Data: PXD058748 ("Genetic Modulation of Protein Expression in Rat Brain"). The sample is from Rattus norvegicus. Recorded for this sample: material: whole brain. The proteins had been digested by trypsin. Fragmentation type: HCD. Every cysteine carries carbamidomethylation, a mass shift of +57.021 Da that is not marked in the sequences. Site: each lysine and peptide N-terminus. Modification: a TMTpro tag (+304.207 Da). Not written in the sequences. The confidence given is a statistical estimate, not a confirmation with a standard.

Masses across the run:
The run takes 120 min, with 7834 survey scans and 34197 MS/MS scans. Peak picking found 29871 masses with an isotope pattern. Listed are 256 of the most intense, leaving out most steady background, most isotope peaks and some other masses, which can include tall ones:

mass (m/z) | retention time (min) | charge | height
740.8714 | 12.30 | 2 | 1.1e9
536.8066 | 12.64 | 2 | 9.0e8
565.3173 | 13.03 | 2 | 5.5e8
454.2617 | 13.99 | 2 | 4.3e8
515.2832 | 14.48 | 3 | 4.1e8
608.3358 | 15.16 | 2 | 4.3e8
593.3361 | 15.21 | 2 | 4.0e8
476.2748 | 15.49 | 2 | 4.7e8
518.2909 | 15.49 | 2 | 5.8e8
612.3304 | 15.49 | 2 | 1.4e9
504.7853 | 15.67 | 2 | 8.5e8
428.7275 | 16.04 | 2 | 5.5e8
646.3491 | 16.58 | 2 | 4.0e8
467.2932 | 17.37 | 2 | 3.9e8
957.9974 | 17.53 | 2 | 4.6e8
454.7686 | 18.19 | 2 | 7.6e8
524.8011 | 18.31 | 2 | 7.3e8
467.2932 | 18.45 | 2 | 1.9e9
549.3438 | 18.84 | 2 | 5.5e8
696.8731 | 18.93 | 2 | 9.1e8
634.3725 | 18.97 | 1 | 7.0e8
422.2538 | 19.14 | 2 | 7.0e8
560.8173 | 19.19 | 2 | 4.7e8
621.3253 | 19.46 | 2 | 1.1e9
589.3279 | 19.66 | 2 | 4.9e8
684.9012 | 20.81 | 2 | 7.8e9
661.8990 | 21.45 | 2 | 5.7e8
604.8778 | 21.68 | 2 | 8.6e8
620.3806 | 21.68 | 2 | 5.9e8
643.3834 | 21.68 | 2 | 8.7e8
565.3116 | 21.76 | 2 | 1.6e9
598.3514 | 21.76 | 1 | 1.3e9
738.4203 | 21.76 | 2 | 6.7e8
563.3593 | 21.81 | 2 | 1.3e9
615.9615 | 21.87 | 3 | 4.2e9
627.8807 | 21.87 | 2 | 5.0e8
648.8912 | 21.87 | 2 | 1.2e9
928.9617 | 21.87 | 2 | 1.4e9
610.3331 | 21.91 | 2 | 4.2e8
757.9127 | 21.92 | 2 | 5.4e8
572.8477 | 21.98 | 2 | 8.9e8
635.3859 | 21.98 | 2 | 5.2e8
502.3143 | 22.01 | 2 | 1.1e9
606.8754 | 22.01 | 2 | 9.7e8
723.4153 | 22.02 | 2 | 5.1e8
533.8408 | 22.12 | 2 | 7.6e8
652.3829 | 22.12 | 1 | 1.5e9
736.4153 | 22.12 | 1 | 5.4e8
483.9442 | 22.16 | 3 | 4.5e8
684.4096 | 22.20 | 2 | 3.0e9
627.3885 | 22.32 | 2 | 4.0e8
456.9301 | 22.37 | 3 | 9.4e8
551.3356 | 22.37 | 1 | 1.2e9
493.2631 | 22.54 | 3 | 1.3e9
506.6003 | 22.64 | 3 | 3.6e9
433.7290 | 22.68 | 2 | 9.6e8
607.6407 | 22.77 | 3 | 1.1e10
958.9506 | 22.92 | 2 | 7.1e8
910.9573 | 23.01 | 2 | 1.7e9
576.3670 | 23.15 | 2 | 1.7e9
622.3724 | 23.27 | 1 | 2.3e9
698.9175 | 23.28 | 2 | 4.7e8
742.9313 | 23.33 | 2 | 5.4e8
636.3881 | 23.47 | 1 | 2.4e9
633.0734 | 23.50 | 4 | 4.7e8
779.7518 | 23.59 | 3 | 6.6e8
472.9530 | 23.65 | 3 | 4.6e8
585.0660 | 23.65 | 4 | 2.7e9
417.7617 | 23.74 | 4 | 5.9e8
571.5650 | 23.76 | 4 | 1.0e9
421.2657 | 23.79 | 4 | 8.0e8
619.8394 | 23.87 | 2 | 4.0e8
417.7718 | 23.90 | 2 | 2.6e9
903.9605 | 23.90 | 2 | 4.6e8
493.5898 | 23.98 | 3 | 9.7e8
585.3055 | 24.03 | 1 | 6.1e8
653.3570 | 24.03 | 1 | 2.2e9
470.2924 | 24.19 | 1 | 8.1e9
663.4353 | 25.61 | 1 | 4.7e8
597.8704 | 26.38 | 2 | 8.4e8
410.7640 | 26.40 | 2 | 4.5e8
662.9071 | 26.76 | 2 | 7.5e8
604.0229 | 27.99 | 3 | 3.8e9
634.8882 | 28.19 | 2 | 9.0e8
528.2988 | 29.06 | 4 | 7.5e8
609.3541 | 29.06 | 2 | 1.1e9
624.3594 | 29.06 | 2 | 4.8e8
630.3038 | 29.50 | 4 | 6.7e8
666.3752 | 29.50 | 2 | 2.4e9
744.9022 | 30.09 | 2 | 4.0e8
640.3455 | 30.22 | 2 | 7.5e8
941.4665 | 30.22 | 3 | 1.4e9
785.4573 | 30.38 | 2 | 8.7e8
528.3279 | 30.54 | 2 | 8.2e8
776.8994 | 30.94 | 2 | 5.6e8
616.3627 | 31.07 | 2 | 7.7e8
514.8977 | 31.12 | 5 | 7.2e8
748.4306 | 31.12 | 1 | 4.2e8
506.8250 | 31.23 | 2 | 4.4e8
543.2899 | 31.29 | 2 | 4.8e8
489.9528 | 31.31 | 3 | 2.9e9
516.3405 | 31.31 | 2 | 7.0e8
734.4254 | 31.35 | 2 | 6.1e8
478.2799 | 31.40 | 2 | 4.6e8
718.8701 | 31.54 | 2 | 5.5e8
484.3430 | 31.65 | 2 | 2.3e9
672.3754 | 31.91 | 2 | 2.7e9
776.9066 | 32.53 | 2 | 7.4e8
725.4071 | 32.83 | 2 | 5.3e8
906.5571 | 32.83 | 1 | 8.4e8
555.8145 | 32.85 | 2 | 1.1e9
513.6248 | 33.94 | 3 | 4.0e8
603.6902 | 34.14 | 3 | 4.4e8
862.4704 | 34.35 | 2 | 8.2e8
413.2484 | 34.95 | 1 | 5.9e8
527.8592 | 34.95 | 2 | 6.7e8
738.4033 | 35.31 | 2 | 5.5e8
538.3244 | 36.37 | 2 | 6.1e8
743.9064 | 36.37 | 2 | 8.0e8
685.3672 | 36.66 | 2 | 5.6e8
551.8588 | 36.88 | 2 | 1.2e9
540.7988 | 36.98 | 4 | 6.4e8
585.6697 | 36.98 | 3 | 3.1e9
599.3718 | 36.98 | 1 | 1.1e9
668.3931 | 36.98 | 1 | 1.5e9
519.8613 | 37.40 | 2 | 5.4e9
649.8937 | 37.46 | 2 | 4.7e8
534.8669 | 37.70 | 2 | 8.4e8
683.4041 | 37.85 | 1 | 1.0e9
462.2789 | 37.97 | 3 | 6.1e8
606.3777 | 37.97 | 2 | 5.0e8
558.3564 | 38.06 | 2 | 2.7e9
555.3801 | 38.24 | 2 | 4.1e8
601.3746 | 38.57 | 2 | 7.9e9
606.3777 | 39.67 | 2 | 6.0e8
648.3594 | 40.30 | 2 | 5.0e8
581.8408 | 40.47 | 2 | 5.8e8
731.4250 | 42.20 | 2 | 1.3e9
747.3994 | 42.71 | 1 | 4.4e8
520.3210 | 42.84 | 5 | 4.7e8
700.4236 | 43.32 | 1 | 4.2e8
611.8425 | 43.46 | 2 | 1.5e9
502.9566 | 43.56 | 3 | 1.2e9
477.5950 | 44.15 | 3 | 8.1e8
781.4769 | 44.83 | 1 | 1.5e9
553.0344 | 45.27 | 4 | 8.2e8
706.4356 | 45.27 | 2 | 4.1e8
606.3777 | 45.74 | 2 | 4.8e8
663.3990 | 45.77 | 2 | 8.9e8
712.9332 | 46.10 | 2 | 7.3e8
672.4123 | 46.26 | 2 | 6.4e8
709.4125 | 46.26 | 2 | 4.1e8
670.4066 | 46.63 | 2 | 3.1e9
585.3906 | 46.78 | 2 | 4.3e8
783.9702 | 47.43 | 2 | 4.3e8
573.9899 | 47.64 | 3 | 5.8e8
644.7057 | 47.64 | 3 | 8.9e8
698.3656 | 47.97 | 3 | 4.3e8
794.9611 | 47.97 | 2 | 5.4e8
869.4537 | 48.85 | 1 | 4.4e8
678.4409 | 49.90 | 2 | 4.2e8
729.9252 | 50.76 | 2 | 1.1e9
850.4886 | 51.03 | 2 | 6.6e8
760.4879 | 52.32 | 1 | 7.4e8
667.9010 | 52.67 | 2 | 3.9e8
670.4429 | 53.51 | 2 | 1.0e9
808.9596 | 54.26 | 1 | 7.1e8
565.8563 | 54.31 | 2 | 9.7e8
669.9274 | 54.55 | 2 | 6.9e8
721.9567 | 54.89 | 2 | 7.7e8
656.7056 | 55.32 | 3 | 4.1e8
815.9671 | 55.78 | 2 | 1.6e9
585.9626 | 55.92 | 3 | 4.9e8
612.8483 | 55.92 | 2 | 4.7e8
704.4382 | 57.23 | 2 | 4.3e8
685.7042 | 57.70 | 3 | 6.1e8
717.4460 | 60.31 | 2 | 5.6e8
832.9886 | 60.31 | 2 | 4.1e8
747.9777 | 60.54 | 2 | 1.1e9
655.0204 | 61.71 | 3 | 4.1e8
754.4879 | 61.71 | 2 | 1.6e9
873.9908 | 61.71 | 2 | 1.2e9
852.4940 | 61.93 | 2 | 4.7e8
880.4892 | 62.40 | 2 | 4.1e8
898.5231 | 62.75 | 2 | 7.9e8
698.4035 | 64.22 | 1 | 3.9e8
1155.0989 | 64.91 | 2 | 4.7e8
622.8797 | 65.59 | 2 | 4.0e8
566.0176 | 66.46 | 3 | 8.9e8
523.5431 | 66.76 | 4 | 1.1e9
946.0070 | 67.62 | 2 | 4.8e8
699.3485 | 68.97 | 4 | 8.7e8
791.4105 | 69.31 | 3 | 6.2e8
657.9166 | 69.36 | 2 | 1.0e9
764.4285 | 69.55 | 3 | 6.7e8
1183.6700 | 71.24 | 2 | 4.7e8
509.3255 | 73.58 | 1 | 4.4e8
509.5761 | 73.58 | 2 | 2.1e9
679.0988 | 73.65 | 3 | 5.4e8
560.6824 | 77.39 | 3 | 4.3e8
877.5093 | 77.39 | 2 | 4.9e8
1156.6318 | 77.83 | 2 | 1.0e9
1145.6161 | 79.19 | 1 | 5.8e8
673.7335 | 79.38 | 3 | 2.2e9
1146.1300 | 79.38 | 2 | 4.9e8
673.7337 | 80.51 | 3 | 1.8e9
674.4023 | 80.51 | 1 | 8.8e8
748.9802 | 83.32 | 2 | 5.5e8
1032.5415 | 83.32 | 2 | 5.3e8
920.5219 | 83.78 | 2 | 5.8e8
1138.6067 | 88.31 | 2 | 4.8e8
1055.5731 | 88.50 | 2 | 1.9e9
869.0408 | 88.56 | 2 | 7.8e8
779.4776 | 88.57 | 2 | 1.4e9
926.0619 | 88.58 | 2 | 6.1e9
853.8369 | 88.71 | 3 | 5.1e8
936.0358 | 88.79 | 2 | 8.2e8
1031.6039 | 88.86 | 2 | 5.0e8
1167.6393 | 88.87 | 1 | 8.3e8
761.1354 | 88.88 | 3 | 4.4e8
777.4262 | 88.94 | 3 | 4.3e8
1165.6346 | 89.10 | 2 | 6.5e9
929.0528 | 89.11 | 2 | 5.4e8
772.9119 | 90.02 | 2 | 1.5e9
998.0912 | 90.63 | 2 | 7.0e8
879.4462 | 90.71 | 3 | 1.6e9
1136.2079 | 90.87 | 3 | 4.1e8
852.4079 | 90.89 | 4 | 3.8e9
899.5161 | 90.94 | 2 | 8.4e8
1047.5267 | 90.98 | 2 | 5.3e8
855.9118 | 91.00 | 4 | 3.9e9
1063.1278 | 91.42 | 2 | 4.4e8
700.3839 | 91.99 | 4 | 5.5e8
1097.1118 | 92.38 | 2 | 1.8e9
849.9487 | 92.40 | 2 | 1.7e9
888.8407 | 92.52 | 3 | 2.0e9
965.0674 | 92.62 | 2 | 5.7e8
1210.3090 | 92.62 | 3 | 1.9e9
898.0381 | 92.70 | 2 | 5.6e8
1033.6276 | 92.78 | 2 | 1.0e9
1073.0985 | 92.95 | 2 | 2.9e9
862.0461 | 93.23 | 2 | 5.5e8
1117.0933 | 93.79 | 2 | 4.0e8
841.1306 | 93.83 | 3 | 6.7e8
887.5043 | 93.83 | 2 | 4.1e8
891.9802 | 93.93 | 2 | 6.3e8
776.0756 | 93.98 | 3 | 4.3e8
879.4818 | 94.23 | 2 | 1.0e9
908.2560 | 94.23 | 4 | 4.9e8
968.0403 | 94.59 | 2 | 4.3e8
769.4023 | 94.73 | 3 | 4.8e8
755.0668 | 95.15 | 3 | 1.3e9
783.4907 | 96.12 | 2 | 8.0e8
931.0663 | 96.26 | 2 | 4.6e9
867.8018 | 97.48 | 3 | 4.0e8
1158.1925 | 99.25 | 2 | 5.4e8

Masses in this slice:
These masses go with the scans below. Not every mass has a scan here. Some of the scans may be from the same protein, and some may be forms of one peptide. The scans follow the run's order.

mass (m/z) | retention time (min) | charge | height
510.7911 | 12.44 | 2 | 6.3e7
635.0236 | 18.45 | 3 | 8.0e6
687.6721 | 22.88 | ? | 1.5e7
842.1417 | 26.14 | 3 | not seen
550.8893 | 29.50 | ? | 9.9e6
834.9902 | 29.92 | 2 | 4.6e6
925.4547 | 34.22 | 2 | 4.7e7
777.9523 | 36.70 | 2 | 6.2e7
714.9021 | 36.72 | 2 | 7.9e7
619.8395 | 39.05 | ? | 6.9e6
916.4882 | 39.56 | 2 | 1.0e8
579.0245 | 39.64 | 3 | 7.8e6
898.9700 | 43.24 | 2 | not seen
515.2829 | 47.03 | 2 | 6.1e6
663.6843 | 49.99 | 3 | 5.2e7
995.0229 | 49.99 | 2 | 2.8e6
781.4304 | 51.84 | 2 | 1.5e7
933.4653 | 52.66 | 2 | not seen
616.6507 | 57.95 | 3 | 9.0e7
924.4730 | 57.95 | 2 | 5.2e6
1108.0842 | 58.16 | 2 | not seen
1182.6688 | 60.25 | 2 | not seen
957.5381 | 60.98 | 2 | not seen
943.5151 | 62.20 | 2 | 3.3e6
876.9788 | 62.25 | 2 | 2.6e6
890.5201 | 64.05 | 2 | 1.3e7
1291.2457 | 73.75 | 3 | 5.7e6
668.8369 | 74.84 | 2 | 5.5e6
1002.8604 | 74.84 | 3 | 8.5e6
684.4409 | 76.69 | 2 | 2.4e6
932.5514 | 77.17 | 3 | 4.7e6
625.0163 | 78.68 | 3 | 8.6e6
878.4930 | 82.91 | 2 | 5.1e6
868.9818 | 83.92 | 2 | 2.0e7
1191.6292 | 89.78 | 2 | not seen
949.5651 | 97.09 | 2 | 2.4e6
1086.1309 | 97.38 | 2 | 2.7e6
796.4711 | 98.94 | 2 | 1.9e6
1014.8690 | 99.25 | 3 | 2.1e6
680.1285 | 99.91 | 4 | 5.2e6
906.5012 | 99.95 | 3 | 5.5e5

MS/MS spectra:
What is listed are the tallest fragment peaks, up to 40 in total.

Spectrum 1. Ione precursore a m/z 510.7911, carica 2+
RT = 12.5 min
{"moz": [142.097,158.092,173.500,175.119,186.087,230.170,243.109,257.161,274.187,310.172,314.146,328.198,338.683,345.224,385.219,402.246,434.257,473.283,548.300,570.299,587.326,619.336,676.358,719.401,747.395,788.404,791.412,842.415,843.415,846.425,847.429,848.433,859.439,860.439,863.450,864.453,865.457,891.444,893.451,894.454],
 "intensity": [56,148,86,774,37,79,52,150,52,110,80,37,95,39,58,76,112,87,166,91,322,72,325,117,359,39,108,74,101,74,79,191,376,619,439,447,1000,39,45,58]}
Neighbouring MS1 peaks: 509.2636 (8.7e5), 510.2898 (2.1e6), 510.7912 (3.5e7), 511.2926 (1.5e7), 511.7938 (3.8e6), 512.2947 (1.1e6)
Peaks accounted for: y1-NH3 158.092, y1 175.119, internal NAG 243.109, y2-NH3 257.161, y2 274.187, internal NAGA 314.146, y3-NH3 328.198, y3 345.224, y4-NH3 385.219, y4 402.246, b1 434.257, y5 473.283, b2 548.300, y6-NH3 570.299, y6 587.326, b3 619.336, b4 676.358, a5 719.401, b5 747.395
Rank 1: ENAGAVR (prob. 99%)
Source protein: RNA-binding protein 14 (Rbm14, M0R9Q1)

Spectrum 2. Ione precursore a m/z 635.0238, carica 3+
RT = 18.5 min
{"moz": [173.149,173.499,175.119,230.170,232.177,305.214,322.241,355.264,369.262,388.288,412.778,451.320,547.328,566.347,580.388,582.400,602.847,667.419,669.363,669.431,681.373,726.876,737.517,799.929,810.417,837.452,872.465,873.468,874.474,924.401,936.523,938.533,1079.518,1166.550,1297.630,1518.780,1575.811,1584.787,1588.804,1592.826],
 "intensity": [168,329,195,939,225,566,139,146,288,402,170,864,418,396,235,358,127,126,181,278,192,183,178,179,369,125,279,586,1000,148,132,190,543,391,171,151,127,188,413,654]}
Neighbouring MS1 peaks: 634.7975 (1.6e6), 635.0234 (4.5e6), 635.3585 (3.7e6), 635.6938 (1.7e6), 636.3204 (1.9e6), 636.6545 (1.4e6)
Peaks accounted for: tag ion 305.214, b1²⁺ 369.262, b2²⁺ 412.778, y1 451.320, b5²⁺ 547.328, y2 566.347, b6-H2O²⁺ 602.847, b7²⁺ 669.363, y3 681.373, b8²⁺ 726.876, b1 737.517, y4 810.417, y7 1079.518, y8 1166.550
Rank 1: KSPGDEDDK (prob. 99%)
Source protein: Hepatoma-derived growth factor-related protein 3 (Hdgfl3, Q923W4)

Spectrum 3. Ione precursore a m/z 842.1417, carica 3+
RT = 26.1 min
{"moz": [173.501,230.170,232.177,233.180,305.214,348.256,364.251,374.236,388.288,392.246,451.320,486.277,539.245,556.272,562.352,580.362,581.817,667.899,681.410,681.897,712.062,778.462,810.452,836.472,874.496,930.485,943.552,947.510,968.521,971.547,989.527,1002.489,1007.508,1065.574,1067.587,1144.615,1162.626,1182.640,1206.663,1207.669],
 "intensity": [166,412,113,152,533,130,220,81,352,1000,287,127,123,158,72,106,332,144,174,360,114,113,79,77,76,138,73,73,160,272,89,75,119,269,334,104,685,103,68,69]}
Peaks accounted for: tag ion 305.214, a1 364.251, b1 392.246, y1 451.320, internal PPSQE 539.245, y2-H2O 562.352, y2 580.362, y8²⁺ 581.817, y3 681.410, b7²⁺ 681.897, y4 810.452, precursor-NH3³⁺ 836.472, internal PSQEK 874.496, b6 930.485, y6 968.521, internal PPSQEK 971.547, y7 1065.574, y8-H2O 1144.615, y8 1162.626
Rank 1: SPPSQEKPPGTETEK (prob. 99%)
Source protein: Transmembrane protein 186 (Tmem186, Q4KLZ1)

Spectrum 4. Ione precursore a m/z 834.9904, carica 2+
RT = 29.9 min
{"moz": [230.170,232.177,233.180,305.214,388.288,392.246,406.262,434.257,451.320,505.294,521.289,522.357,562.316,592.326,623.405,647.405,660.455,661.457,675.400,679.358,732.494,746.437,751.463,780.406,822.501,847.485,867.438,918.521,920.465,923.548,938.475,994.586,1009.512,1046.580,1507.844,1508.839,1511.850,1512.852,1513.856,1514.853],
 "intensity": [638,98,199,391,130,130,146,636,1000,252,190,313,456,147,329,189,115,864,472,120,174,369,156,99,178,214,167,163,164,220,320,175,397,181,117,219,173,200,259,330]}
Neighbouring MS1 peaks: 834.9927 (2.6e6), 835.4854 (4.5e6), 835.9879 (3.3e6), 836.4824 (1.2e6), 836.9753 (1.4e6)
Peaks accounted for: tag ion 305.214, a1 406.262, b1 434.257, y1 451.320, b2 505.294, y2 522.357, b3 562.316, y3 623.405, a4 647.405, b4 675.400, b5 746.437, y4 751.463, y5 822.501, b6 847.485, b7 918.521, y6 923.548, y7 994.586, b8 1046.580
Rank 1: EAGIATAQTAK (prob. 99%)
Source protein: Cholesin (Chlsn, Q5I0E3)

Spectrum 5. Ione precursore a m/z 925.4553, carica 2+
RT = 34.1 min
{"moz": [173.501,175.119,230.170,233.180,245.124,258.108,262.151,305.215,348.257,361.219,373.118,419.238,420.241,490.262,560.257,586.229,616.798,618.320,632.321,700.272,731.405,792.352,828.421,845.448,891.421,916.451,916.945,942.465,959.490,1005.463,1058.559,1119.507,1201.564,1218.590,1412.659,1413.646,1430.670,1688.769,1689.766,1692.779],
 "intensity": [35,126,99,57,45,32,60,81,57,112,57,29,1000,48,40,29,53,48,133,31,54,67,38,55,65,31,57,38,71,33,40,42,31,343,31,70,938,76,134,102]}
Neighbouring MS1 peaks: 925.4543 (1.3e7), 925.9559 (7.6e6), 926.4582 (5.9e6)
Peaks accounted for: y1 175.119, y2-NH3 245.124, internal QE 258.108, y2 262.151, tag ion 305.215, y3 361.219, internal PDC 373.118, b1 420.241, y4 490.262, internal PDCVN 586.229, y5 618.320, b3 632.321, internal PDCVNN 700.272, y6 731.405, b4 792.352, y7-NH3 828.421, y7 845.448, b5 891.421, precursor-H2O²⁺ 916.451, precursor-NH3²⁺ 916.945, y8-NH3 942.465, y8 959.490, b6 1005.463, y9 1058.559, b7 1119.507, y10-NH3 1201.564, y10 1218.590, y12-H2O 1412.659, y12-NH3 1413.646, y12 1430.670
Rank 1: DPDCVNNLQEVSR (prob. 99%)
Source protein: Carboxypeptidase (Ctsa, A6JXC2)

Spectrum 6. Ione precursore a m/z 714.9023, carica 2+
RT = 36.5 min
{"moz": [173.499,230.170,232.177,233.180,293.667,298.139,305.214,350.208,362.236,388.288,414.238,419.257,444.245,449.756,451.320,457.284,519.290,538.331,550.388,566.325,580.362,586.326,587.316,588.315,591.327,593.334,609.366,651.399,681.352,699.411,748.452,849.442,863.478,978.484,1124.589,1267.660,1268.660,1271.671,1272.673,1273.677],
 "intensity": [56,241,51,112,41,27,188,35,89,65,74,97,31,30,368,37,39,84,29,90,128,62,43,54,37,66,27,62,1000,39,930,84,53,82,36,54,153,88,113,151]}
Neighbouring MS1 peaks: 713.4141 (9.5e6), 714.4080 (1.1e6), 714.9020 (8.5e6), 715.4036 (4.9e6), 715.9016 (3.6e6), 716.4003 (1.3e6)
Peaks accounted for: internal PAE 298.139, tag ion 305.214, b1 362.236, b2 419.257, y1 451.320, a3 538.331, b3 566.325, y2 580.362, y3 651.399, b4 681.352, y4 748.452, b6 849.442, y5 863.478, b7 978.484
Rank 1: GGFDPAEK (prob. 99%)
Source protein: LIM and senescent cell antigen-like-containing domain protein (RGD1560732_predicted, A6K3T2)

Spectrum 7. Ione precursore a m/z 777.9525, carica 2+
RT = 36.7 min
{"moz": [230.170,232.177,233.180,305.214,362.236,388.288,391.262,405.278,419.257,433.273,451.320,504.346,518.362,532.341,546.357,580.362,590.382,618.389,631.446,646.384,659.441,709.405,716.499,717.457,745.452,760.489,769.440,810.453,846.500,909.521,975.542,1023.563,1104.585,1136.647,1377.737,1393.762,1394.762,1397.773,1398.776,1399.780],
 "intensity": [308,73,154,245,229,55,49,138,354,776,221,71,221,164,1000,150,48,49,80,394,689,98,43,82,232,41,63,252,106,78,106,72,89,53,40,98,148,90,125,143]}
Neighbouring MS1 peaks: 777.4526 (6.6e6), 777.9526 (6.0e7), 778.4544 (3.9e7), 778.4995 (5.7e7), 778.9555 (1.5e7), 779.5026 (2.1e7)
Peaks accounted for: tag ion 305.214, a1 391.262, b1 419.257, y1 451.320, y2 580.362, a3 618.389, b3 646.384, y3 709.405, precursor-NH3²⁺ 769.440, b5 846.500, y5 909.521, b6 975.542, b7 1104.585, y7 1136.647
Rank 1: NQVSLEEK (prob. 70%)
Source protein: Activating signal cointegrator 1 (Trip4, A0A8I6A5V7), if the peptide is right

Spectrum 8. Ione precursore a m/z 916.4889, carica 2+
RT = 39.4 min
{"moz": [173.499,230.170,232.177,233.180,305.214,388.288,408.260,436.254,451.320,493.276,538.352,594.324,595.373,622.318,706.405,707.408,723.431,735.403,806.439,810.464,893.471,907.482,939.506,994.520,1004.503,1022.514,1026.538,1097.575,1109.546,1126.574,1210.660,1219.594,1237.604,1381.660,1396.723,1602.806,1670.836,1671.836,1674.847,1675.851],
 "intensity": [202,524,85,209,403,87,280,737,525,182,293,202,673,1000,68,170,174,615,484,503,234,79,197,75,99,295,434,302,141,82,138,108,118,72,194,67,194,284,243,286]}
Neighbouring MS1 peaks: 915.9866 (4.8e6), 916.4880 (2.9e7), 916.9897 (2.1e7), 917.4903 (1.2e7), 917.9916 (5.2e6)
Peaks accounted for: tag ion 305.214, a1 408.260, b1 436.254, y1 451.320, b2 493.276, y2 538.352, a3 594.324, y3 595.373, b3 622.318, y4-NH3 706.405, a4 707.408, y4 723.431, b4 735.403, b5 806.439, y5 810.464, b6 893.471, precursor-H2O²⁺ 907.482, y6 939.506, a7 994.520, b7-H2O 1004.503, b7 1022.514, y7 1026.538, y8 1097.575, b8 1109.546, y9 1210.660, b9-H2O 1219.594, b9 1237.604, b11 1381.660, y11 1396.723
Rank 1: MGELASESQGSK (prob. 99%)
Source protein: BAR/IMD domain-containing adapter protein 2 (Baiap2, Q6GMN2)

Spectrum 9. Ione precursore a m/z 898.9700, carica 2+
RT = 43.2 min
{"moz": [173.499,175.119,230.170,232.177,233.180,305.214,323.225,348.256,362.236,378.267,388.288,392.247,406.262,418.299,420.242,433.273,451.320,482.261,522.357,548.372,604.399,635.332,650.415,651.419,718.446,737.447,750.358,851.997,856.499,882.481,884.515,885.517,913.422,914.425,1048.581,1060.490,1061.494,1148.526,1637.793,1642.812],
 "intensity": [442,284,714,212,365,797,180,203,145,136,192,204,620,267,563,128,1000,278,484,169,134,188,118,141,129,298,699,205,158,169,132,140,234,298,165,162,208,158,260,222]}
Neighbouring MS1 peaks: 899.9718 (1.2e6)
Peaks accounted for: tag ion 305.214, a1 392.247, b1 420.242, y1 451.320, y2 522.357, b3 635.332, y3 650.415, y4 737.447, b4 750.358, y5 884.515, y5 iso1 885.517, b5 913.422, b6 1060.490, b6 iso1 1061.494
Rank 1: DTNDYFSQAK (prob. 99%)
Source protein: tRNA (32-2'-O)-methyltransferase regulator THADA (Thada, A0ABK0L617)

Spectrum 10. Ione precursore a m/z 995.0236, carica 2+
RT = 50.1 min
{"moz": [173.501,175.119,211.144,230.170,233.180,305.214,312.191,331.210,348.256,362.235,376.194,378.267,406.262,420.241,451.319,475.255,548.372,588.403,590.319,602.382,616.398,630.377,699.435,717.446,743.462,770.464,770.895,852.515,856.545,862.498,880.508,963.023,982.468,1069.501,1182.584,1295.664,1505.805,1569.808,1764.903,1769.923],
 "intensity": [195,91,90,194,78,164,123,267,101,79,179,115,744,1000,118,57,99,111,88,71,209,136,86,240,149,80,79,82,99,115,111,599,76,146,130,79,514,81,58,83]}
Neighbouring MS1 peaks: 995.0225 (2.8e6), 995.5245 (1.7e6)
Peaks accounted for: y1 175.119, tag ion 305.214, y4 376.194, b1 420.241, a3 602.382, b3 630.377, b4 743.462, b5 856.545, precursor-CH4SO²⁺ 963.023, y10-CH4SO 982.468, y11-CH4SO 1069.501, y12-CH4SO 1182.584, y13-CH4SO 1295.664, y15-CH4SO 1505.805, y15 1569.808
Rank 1: DPLLLSGTHVM[Oxidation]EGSGR (prob. 90%)
Source protein: Plasma membrane calcium-transporting ATPase 1 (Atp2b1, P11505)

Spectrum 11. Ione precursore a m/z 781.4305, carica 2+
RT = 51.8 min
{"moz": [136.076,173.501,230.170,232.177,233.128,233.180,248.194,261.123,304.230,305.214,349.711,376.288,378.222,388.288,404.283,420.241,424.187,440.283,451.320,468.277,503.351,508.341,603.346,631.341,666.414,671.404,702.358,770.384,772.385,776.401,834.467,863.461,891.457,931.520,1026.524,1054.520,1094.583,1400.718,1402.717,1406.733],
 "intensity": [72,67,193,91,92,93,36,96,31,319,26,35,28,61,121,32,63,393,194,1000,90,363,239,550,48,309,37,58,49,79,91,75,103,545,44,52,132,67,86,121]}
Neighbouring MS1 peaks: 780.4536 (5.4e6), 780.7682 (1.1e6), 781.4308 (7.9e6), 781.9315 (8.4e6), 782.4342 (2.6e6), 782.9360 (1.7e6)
Peaks accounted for: imm(Y) 136.076, internal YP-CO 233.128, internal YP 261.123, tag ion 305.214, internal YPY 424.187, a1 440.283, y1 451.320, b1 468.277, y2 508.341, a2 603.346, b2 631.341, y3 671.404, y4 834.467, a4 863.461, b4 891.457, y5 931.520, a5 1026.524, b5 1054.520, y6 1094.583
Rank 1: YYPYYGK (prob. 99%)
Source protein: Sodium/potassium-transporting ATPase subunit beta-1 (Atp1b1, P07340) (or a close relative)

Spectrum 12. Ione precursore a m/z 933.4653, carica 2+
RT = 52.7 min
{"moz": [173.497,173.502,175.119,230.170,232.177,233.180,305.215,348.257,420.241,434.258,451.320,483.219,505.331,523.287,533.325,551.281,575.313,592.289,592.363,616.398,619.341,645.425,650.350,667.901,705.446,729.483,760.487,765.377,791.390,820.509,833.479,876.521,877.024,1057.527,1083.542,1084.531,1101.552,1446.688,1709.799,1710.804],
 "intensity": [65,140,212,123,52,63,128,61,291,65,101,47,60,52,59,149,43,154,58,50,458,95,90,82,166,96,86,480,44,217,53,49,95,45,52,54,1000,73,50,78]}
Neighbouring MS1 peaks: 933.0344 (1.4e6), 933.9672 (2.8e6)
Peaks accounted for: y1 175.119, tag ion 305.215, b1 420.241, internal PVNGD 483.219, a2 523.287, b2 551.281, y5 619.341, b3 650.350, b4 765.377, y7 791.390, b7-H2O 1057.527, y10-H2O 1083.542, y10-NH3 1084.531, y10 1101.552, y13 1446.688
Rank 1: DMVDPVNGDTLTER (prob. 99%)
Source protein: Nitric oxide synthase-interacting protein (Nosip, A0A8I5ZL30)

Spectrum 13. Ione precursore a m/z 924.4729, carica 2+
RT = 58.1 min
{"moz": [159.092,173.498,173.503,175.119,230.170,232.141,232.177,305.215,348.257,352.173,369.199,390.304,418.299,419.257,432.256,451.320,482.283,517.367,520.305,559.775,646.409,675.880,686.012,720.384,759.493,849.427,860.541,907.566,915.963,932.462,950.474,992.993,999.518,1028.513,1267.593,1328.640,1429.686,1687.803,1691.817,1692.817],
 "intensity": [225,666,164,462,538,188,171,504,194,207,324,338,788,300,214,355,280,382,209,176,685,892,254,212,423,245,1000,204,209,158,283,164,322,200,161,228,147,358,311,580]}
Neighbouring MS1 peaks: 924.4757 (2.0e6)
Peaks accounted for: imm(W) 159.092, y1 175.119, y2 232.141, tag ion 305.215, y3-NH3 352.173, y3 369.199, b1 419.257, y4 482.283, b2 520.305, b4 720.384, b5 849.427, precursor-NH3²⁺ 915.963, b6-H2O 932.462, b6 950.474, y8 999.518, b8 1267.593, y11 1328.640, y12 1429.686
Rank 1: NTAEETWMVIHGR (prob. 99%)
Source protein: Cytochrome b5 type B (Cyb5b, P04166)

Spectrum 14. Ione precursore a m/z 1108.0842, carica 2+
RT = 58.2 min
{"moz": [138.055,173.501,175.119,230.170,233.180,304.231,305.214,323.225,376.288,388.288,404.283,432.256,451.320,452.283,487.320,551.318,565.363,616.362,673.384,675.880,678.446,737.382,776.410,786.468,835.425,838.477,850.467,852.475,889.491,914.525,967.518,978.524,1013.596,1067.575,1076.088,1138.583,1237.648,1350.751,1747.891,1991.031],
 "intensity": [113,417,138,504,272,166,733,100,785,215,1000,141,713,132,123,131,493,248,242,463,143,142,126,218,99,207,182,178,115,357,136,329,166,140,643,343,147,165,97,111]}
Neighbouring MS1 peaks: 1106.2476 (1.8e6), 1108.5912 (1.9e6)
Peaks accounted for: tag ion 305.214, a1 376.288, b1 404.283, y1 451.320, b2-CH4SO 487.320, b2 551.318, y2 565.363, b3-CH4SO 616.362, b4-CH4SO 673.384, y3 678.446, b4 737.382, b5-CH4SO 786.468, y4 838.477, b5 850.467, b6-CH4SO 914.525, y5 967.518, b6 978.524, b7-CH4SO 1013.596, precursor-CH4SO²⁺ 1076.088, y7 1138.583, y8 1237.648, y13-CH4SO 1747.891
Rank 1: VM[Oxidation]EGLQVGNECLNK (prob. 99%)
Source protein: Charged multivesicular body protein 6 (Chmp6, A0A8I6AQ75)

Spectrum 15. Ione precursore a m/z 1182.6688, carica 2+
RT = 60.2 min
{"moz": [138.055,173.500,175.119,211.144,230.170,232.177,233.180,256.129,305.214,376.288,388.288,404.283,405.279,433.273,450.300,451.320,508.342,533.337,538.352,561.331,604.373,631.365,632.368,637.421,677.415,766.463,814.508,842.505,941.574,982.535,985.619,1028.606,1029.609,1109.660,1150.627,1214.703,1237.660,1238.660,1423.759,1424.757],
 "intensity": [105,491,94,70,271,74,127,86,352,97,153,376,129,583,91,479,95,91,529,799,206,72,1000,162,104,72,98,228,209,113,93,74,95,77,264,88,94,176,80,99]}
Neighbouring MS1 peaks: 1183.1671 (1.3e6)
Peaks accounted for: internal PL 211.144, internal SPA 256.129, tag ion 305.214, a1 405.279, b1 433.273, y1 451.320, a2 533.337, y2 538.352, b2 561.331, a3 604.373, b3 632.368, y3 637.421, y4 766.463, a5 814.508, b5 842.505, b6 941.574, y6 982.535, b7 1028.606, b7 iso1 1029.609, b8-H2O 1109.660, y8 1150.627, b9 1214.703, y9 1237.660, y11 1423.759, y11 iso1 1424.757
Rank 1: QQAPLVSVSPASEEVSK (prob. 99%)
Source protein: Brefeldin A-inhibited guanine nucleotide-exchange protein 1 (Arfgef1, D4A631)

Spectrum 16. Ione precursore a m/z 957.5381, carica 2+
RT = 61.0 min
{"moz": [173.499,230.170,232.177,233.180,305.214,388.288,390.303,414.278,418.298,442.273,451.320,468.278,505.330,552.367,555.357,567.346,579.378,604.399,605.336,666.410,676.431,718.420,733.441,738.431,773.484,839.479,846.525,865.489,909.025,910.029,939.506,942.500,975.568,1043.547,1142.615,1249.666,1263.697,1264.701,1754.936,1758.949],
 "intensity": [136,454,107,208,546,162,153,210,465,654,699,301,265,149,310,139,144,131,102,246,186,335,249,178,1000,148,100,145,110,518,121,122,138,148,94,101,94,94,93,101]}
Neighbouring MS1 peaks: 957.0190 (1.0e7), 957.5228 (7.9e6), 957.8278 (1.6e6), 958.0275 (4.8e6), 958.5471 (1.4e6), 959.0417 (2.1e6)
Peaks accounted for: tag ion 305.214, a1 390.303, b1 418.298, y1 451.320, b2 505.330, y2 579.378, b3 604.399, y3 666.410, b4 733.441, b5 846.525, y6 939.506, b6 975.568
Rank 1: LSVELEASDSQK (prob. 99%)
Source protein: EFR3 homolog A (Efr3a, A0ABK0LXL3)
Further peaks fit a co-eluting peptide: YVGFGNTVPPQK, charge 2, m/z 958.05; its peaks: b2 567.346, y3 676.431, y4 773.484, b6 942.500, b7 1043.547, b8 1142.615

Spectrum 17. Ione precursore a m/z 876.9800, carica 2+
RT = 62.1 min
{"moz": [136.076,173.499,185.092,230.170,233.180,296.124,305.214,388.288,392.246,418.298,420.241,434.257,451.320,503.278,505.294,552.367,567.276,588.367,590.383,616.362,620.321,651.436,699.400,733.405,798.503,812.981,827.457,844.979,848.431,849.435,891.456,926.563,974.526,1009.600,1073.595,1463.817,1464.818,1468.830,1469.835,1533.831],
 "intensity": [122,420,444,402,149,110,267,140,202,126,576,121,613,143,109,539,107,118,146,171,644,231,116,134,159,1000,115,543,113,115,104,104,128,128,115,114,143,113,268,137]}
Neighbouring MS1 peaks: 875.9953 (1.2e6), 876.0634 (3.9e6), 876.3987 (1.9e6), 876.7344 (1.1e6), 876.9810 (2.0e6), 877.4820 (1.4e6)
Peaks accounted for: tag ion 305.214, a1 392.246, b1 420.241, y1 451.320, b2-CH4SO 503.278, y2 552.367, b2 567.276, b3-CH4SO 616.362, y3 651.436, y4 798.503, precursor-CH4SO²⁺ 844.979, b5-CH4SO 891.456, y5 926.563, y6-CH4SO 1009.600, y6 1073.595
Rank 1: DM[Oxidation]LM[Oxidation]QFVTK (prob. 99%)
Source protein: Dynamin-1 (Dnm1, P21575)

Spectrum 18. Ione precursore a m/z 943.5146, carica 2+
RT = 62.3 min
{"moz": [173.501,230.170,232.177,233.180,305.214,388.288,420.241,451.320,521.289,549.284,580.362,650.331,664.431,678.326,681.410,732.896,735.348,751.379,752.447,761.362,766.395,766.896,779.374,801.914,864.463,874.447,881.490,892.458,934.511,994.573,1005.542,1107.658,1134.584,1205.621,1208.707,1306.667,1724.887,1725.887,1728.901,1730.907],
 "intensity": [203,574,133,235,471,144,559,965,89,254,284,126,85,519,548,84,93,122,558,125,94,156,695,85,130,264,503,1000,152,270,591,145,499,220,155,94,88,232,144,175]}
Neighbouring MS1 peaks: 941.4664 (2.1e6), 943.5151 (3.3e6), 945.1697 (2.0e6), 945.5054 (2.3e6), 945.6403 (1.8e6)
Peaks accounted for: tag ion 305.214, b1 420.241, y1 451.320, a2 521.289, b2 549.284, y2 580.362, a3 650.331, b3 678.326, y3 681.410, a4 751.379, y4 752.447, b4-H2O 761.362, b4 779.374, y5-NH3 864.463, b5-H2O 874.447, y5 881.490, b5 892.458, precursor-H2O²⁺ 934.511, y6 994.573, b6 1005.542, y7 1107.658, b7 1134.584, b8 1205.621, y8 1208.707, b9 1306.667
Rank 1: DEETLIEATEK (prob. 99%)
Source protein: Zinc finger and BTB domain-containing protein 11 (Zbtb11, D3ZDP9)

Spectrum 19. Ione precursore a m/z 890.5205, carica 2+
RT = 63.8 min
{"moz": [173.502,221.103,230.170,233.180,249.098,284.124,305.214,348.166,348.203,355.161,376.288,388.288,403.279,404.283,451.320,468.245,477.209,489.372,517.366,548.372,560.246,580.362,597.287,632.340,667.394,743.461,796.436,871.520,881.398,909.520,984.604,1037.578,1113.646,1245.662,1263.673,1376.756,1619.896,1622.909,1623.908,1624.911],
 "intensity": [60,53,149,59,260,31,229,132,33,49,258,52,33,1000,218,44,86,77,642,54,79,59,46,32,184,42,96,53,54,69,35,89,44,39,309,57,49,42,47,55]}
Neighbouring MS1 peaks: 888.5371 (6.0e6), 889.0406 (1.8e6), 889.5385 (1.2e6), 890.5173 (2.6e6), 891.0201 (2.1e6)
Peaks accounted for: internal PEG 284.124, tag ion 305.214, internal PEGA 355.161, a1 376.288, b1 404.283, y1 451.320, internal PEGAL 468.245, a2 489.372, b2 517.366, y2 580.362, internal PEGALE 597.287, y9²⁺ 632.340, y3 667.394, b4 743.461, y4 796.436, b6 871.520, y5 909.520, b7 984.604, y7 1037.578, b8 1113.646, y9-H2O 1245.662, y9 1263.673, y10 1376.756
Rank 1: VIPEGALESEK (prob. 99%)
Source protein: Activity-dependent neuroprotector homeobox protein (Adnp, Q9JKL8)

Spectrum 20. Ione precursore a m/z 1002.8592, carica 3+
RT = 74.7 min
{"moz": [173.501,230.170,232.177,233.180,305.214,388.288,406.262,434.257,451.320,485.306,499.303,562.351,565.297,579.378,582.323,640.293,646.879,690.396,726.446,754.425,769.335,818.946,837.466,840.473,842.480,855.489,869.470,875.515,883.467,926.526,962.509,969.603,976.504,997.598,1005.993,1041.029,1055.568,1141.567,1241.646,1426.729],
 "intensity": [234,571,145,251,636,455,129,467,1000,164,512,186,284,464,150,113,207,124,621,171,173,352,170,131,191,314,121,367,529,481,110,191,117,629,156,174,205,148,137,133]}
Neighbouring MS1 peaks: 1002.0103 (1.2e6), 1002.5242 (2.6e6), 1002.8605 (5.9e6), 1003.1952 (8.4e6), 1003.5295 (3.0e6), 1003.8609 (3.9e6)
Peaks accounted for: tag ion 305.214, a1 406.262, b1 434.257, y1 451.320, b3²⁺ 499.303, y2-NH3 562.351, b2 565.297, y2 579.378, internal PPTSQE 640.293, b6²⁺ 646.879, b7²⁺ 690.396, y3 726.446, b8²⁺ 754.425, b9²⁺ 818.946, y4 855.489, b10²⁺ 883.467, y5 926.526, a3 969.603, b11²⁺ 976.504, b3 997.598, b12²⁺ 1041.029, y6 1055.568, y7 1241.646
Rank 1: EMKPPTSQEEWEAEFQK (prob. 99%)
Source protein: COX15 homolog, cytochrome c oxidase assembly protein (Yeast), isoform CRA_a (Cox15, A6JHD6)

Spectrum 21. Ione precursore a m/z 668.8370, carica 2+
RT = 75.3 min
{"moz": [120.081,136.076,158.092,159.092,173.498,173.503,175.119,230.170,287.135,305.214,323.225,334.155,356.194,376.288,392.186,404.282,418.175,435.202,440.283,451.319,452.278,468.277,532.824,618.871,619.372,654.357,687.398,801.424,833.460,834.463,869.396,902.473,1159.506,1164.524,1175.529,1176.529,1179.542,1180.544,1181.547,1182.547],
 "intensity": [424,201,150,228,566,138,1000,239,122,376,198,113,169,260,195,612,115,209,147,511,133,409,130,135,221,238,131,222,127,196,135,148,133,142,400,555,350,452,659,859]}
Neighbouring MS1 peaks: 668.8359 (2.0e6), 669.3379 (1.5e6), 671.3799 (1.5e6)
Peaks accounted for: imm(F) 120.081, imm(Y) 136.076, y1-NH3 158.092, imm(W) 159.092, y1 175.119, y2-NH3 287.135, tag ion 305.214, y3-NH3 418.175, y3 435.202, a1 440.283, b1 468.277, b2 654.357, b3 801.424, y6 869.396, b4 902.473
Rank 1: YWFTMER (prob. 98%)
Source protein: V-type proton ATPase subunit S1 (Atp6ap1, O54715)

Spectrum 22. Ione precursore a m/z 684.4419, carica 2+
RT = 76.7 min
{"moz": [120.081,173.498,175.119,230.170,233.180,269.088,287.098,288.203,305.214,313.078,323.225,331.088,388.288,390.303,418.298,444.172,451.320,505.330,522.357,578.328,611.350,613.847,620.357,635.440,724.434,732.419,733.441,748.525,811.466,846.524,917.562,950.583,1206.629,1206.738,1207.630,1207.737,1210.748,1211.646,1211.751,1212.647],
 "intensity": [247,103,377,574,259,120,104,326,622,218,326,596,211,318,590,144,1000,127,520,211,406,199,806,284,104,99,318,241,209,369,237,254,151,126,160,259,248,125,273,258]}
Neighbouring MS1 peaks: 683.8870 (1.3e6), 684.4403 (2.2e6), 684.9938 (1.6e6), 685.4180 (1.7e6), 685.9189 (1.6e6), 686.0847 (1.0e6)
Peaks accounted for: tag ion 305.214, a1 390.303, b1 418.298, y1 451.320, b2 505.330, y2 522.357, b3 620.357, y3 635.440, b4 733.441, y4 748.525, b5 846.524, b6 917.562, y6 950.583
Rank 1: ISDILAK (prob. 35%); ISDLLAK (prob. 30%); LSDLIAK (prob. 30%)
These differ only by I and L, which have the same mass.
Source protein: Protein CMSS1 (Cmss1, Q5FVR6) (or a close relative)

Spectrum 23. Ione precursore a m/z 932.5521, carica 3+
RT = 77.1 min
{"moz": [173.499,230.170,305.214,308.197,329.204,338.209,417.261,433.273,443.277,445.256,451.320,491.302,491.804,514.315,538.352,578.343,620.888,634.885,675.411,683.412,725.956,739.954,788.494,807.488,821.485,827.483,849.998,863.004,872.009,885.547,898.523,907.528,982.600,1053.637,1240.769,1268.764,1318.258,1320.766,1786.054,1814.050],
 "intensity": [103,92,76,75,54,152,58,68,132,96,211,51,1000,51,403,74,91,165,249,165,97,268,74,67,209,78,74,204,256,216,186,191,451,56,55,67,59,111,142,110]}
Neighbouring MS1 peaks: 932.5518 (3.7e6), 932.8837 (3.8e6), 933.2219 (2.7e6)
Peaks accounted for: tag ion 305.214, internal PPL 308.197, y3-H2O²⁺ 329.204, y3²⁺ 338.209, b1 433.273, y5²⁺ 443.277, internal PPLH 445.256, y1 451.320, y6²⁺ 491.804, b6²⁺ 514.315, y2 538.352, b7²⁺ 578.343, b8²⁺ 634.885, y3 675.411, b9²⁺ 683.412, b10²⁺ 739.954, y4 788.494, b11²⁺ 821.485, b12-H2O²⁺ 863.004, b12²⁺ 872.009, y5 885.547, b13-H2O²⁺ 898.523, b13²⁺ 907.528, y6 982.600, y7 1053.637, a8 1240.769, b8 1268.764, a13 1786.054, b13 1814.050
Rank 1: QLVRPEQLPIYTAPPLHSK (prob. 99%)
Source protein: MICOS complex subunit (Apool, A6IV95)

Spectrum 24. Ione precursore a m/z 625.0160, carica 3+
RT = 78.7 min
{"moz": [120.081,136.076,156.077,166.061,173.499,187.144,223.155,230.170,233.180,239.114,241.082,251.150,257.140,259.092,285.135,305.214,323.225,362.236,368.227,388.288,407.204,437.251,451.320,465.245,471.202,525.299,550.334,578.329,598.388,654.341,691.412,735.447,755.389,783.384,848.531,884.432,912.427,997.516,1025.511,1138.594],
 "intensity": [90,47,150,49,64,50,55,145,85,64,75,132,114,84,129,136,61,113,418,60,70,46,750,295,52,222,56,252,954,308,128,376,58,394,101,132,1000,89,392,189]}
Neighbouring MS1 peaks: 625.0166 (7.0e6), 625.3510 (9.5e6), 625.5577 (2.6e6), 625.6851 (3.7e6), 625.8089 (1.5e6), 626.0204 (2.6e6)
Peaks accounted for: imm(F) 120.081, imm(Y) 136.076, internal LH-CO 223.155, internal EE-H2O 241.082, internal LH 251.150, internal HF-CO 257.140, internal EE 259.092, internal HF 285.135, tag ion 305.214, b1 362.236, y3²⁺ 368.227, y1 451.320, b2 525.299, y2 598.388, b3 654.341, y3 735.447, a4 755.389, b4 783.384, y4 848.531, a5 884.432, b5 912.427, a6 997.516, b6 1025.511, b7 1138.594
Rank 1: GYEEEILHFK (prob. 99%)
Source protein: DNA repair protein RAD50 (Rad50, Q9JIL8)

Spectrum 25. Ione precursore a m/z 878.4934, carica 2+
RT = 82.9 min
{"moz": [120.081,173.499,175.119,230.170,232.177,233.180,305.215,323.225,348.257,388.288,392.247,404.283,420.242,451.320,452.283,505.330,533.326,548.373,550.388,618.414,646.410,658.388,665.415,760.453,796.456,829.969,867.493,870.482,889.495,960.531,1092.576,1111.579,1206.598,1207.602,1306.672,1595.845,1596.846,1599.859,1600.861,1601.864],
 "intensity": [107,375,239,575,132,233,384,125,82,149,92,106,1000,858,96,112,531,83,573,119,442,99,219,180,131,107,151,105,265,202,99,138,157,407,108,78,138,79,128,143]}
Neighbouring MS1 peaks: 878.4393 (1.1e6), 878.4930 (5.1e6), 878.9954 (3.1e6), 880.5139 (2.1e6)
Peaks accounted for: tag ion 305.215, a1 392.247, b1 420.242, y1 451.320, a2 505.330, b2 533.326, y2 550.388, a3 618.414, b3 646.410, y3 665.415, b4 760.453, y4 796.456, y5 867.493, b5 889.495, b6 960.531, y7-H2O 1092.576, b8 1206.598
Rank 1: DLINEAMDVK (prob. 99%)
Source protein: non-specific serine/threonine protein kinase (Stk4, A0A8I5Y708)

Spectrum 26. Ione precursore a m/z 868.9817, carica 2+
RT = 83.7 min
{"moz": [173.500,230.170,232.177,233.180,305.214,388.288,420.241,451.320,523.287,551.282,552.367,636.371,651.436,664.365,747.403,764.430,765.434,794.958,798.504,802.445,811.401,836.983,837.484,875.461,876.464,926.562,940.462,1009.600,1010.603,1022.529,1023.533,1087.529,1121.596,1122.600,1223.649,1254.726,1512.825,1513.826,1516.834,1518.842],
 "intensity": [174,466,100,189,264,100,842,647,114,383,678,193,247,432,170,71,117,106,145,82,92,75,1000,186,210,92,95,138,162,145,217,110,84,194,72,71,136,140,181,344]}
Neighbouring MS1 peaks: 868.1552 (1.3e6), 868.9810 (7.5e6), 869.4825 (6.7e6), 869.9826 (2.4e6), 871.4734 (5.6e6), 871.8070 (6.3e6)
Relative to scan 17, this peptide measures about 16.00 Da lighter. The peaks in common include that scan's b1, y1, y2, y3, y4 and y5. Shifted by that mass: that scan's b2 to 551.282.
Peaks accounted for: tag ion 305.214, b1 420.241, y1 451.320, a2 523.287, b2 551.282, y2 552.367, a3 636.371, y3 651.436, b3 664.365, b4-CH4SO 747.403, y4 798.504, b4 811.401, precursor-CH4SO²⁺ 836.983, b5-CH4SO 875.461, y5 926.562, y6-CH4SO 1009.600, y6-CH4SO iso1 1010.603, b6-CH4SO 1022.529, b7-CH4SO 1121.596
Rank 1: DMLM[Oxidation]QFVTK (prob. 99%)
Source protein: Dynamin-1 (Dnm1, P21575)

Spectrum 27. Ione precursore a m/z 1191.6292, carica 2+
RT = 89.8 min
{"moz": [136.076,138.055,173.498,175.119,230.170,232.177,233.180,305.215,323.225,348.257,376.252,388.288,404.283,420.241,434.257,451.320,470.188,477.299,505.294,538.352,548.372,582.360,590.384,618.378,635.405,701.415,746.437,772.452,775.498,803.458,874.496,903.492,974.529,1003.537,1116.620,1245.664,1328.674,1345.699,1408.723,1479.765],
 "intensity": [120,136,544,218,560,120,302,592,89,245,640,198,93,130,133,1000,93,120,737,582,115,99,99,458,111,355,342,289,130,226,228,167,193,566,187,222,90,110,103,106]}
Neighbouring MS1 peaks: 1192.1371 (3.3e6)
Peaks accounted for: imm(Y) 136.076, tag ion 305.215, a1 348.257, b1 376.252, y1 451.320, a2 477.299, b2 505.294, y2 538.352, a3 590.384, b3 618.378, y3 701.415, b4 746.437, y4 772.452, b5 803.458, b6 874.496, y5 903.492, y6 974.529, b7 1003.537, b8 1116.620, b9 1245.664, b10 1408.723, b11 1479.765
Rank 1: AELQGAEIEYAMAYSK (prob. 99%)
Source protein: Myeloid-derived growth factor (Mydgf, A0A8I5ZTQ0)

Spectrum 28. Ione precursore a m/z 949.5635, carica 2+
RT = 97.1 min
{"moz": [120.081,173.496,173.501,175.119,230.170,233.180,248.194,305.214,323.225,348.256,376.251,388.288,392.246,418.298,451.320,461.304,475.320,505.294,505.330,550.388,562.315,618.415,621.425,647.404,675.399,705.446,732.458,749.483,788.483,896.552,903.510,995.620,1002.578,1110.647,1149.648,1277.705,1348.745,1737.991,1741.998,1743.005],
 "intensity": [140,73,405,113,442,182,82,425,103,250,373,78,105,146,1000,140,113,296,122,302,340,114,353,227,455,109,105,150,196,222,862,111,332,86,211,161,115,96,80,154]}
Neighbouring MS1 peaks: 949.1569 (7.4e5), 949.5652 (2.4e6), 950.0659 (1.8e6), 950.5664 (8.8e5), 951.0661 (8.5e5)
Peaks accounted for: imm(F) 120.081, tag ion 305.214, a1 348.256, b1 376.251, y1 451.320, b2 505.294, y2 550.388, b3 562.315, y3 621.425, a4 647.404, b4 675.399, y4-NH3 732.458, y4 749.483, b5 788.483, y5 896.552, b6 903.510, y6 995.620, b7 1002.578, y7 1110.647, b8 1149.648, b9 1277.705, b10 1348.745
Rank 1: AEGLLDVFQAVK (prob. 99%)
Source protein: Receptor-type tyrosine-protein phosphatase epsilon (Ptpre, B2GV87)

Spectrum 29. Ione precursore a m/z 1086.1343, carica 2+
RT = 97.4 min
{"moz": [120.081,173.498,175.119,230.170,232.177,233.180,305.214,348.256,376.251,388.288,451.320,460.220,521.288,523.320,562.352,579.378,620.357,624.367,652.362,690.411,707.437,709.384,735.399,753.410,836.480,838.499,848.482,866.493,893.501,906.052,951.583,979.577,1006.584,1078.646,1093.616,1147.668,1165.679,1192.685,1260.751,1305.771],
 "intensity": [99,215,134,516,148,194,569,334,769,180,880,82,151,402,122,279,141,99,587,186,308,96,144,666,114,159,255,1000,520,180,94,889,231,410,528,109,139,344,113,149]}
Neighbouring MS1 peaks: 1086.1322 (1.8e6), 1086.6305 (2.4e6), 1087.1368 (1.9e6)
Peaks accounted for: imm(F) 120.081, tag ion 305.214, a1 348.256, b1 376.251, y1 451.320, b2 523.320, y2-NH3 562.352, y2 579.378, a3 624.367, b3 652.362, y3-NH3 690.411, y3 707.437, b4-H2O 735.399, b4 753.410, y4 836.480, a5 838.499, b5-H2O 848.482, b5 866.493, y5 893.501, a6 951.583, b6 979.577, y6 1006.584, b7 1078.646, y7 1093.616, b8-H2O 1147.668, b8 1165.679, y8 1192.685, b9-H2O 1260.751, y9 1305.771
Rank 1: AFETLIVSLGEQQK (prob. 99%)
Source protein: Lysosomal-trafficking regulator (Lyst, A0A8I6B436)

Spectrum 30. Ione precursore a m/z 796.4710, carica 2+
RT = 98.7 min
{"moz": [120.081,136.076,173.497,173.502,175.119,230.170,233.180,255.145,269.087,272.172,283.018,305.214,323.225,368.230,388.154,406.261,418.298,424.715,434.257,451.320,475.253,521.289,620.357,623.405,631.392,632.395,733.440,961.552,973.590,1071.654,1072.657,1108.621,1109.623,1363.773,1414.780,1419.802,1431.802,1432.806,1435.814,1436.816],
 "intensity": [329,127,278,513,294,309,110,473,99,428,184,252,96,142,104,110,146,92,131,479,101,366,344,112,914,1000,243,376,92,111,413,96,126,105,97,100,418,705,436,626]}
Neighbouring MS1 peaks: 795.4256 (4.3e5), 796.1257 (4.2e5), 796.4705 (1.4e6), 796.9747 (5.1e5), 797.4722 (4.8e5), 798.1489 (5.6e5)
Peaks accounted for: imm(F) 120.081, y1 175.119, y2-NH3 255.145, y2 272.172, tag ion 305.214, y3-NH3 368.230, b1 406.261, internal LDFV 475.253, b2 521.289, b3 620.357, y5 631.392, b4 733.440, b6 961.552, y9 1071.654, b7 1108.621, b7 iso1 1109.623
Rank 1: TDVILDFVLPR (prob. 99%)
Source protein: Lysosomal-trafficking regulator (Lyst, A0A8I6B436)

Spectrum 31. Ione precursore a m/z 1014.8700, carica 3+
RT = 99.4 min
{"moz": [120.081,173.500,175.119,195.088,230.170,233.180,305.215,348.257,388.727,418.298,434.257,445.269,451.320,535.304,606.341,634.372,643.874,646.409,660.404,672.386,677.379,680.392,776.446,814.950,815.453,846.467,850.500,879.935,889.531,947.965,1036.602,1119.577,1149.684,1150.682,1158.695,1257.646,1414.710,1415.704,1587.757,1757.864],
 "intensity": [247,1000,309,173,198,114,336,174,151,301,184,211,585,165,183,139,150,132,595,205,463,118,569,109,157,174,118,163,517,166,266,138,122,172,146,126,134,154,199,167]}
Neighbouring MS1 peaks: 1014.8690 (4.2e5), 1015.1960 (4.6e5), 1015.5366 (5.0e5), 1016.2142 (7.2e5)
Peaks accounted for: imm(F) 120.081, y1 175.119, internal HG 195.088, tag ion 305.215, b1 434.257, b2 535.304, b3 606.341, b9²⁺ 643.874, y6 660.404, b10²⁺ 672.386, b4 677.379, b5 776.446, b13²⁺ 814.950, b13²⁺ iso1 815.453, y8 846.467, b6 889.531, b7 1036.602, y10 1119.577, b8 1149.684, b8 iso1 1150.682, y13 1414.710, y13 iso1 1415.704
Rank 1: ETAAVIFLHGLGDTGHSWADALSTIR (prob. 99%)
Source protein: Acyl-protein thioesterase 2 (Lypla2, Q9QYL8)

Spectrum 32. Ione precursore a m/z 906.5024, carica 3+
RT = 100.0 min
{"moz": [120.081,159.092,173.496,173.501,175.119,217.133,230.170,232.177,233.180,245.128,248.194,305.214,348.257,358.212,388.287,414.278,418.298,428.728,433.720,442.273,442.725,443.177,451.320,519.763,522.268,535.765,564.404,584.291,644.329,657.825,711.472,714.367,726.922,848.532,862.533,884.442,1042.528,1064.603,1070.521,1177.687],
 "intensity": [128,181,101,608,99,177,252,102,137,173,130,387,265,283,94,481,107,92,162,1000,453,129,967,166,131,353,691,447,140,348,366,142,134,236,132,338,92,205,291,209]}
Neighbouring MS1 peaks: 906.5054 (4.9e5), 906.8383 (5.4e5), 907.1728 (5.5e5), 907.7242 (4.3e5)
Peaks accounted for: imm(F) 120.081, imm(W) 159.092, internal PF-CO 217.133, internal PF 245.128, tag ion 305.214, internal PFL 358.212, a1 414.278, b5-H2O²⁺ 433.720, b1 442.273, b5²⁺ 442.725, internal PESE 443.177, y1 451.320, b6²⁺ 535.765, y2 564.404, b7²⁺ 584.291, b8²⁺ 657.825, y3 711.472, b9²⁺ 714.367, y4 848.532, b5 884.442, a6 1042.528, y6 1064.603, b6 1070.521, y7 1177.687
Rank 1: HPESEWPFLIITDHFLK (prob. 99%)
Source protein: Ataxin-10 (Atxn10, Q9ER24)

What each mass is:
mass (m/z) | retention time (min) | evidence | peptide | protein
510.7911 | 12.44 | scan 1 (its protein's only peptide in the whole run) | ENAGAVR | Rbm14 (rests on one peptide)
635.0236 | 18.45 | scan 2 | KSPGDEDDK | Hdgfl3
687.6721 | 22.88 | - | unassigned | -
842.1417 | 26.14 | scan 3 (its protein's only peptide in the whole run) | SPPSQEKPPGTETEK | Tmem186 (rests on one peptide)
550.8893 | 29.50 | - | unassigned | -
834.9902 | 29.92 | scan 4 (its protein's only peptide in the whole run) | EAGIATAQTAK | Chlsn (rests on one peptide)
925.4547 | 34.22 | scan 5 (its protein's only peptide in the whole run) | DPDCVNNLQEVSR | Ctsa (rests on one peptide)
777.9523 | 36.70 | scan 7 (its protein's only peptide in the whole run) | NQVSLEEK (uncertain) | Trip4, if the peptide is right (rests on one peptide)
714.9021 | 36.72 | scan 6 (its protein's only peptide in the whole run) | GGFDPAEK | LIM and senescent cell antigen-like-containing domain protein (A6K3T2) (rests on one peptide)
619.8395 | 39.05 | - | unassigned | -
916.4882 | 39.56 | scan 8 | MGELASESQGSK | Baiap2
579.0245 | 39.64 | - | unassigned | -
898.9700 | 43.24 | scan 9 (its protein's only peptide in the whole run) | DTNDYFSQAK | Thada (rests on one peptide)
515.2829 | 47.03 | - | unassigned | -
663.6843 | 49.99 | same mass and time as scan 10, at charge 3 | DPLLLSGTHVM[Oxidation]EGSGR | Atp2b1
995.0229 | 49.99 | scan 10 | DPLLLSGTHVM[Oxidation]EGSGR | Atp2b1
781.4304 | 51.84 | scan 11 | YYPYYGK | Atp1b1 (or a close relative)
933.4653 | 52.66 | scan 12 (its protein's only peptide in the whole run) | DMVDPVNGDTLTER | Nosip (rests on one peptide)
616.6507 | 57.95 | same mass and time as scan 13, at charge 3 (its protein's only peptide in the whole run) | NTAEETWMVIHGR | Cyb5b (rests on one peptide)
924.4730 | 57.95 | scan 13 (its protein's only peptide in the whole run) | NTAEETWMVIHGR | Cyb5b (rests on one peptide)
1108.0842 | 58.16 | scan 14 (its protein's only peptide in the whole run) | VM[Oxidation]EGLQVGNECLNK | Chmp6 (rests on one peptide)
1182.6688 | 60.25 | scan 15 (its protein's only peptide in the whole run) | QQAPLVSVSPASEEVSK | Arfgef1 (rests on one peptide)
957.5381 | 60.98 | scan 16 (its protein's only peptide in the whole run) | LSVELEASDSQK | Efr3a (rests on one peptide)
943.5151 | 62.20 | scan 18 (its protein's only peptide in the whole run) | DEETLIEATEK | Zbtb11 (rests on one peptide)
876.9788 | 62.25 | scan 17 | DM[Oxidation]LM[Oxidation]QFVTK | Dnm1
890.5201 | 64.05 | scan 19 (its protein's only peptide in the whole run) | VIPEGALESEK | Adnp (rests on one peptide)
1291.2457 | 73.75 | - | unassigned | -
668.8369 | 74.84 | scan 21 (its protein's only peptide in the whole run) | YWFTMER | Atp6ap1 (rests on one peptide)
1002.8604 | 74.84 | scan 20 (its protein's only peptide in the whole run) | EMKPPTSQEEWEAEFQK | Cox15 (rests on one peptide)
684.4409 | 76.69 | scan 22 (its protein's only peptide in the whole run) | ISDILAK (I or L uncertain) | Cmss1 (or a close relative) (rests on one peptide)
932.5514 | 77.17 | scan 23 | QLVRPEQLPIYTAPPLHSK | Apool
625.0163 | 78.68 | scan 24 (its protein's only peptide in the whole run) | GYEEEILHFK | Rad50 (rests on one peptide)
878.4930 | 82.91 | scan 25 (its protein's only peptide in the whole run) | DLINEAMDVK | Stk4 (rests on one peptide)
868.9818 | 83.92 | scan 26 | DMLM[Oxidation]QFVTK | Dnm1
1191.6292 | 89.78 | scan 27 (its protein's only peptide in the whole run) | AELQGAEIEYAMAYSK | Mydgf (rests on one peptide)
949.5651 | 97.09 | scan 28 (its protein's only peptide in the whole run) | AEGLLDVFQAVK | Ptpre (rests on one peptide)
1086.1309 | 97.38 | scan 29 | AFETLIVSLGEQQK | Lyst
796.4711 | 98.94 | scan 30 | TDVILDFVLPR | Lyst
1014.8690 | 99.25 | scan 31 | ETAAVIFLHGLGDTGHSWADALSTIR | Lypla2
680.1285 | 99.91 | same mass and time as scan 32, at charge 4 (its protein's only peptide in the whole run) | HPESEWPFLIITDHFLK | Atxn10 (rests on one peptide)
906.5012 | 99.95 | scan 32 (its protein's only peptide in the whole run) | HPESEWPFLIITDHFLK | Atxn10 (rests on one peptide)

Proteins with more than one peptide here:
- Scans 29 and 30: 2 peptides of Lysosomal-trafficking regulator (Lyst, A0A8I6B436). These scans cover residues 819-832 and 1614-1624 of its 3840 residues.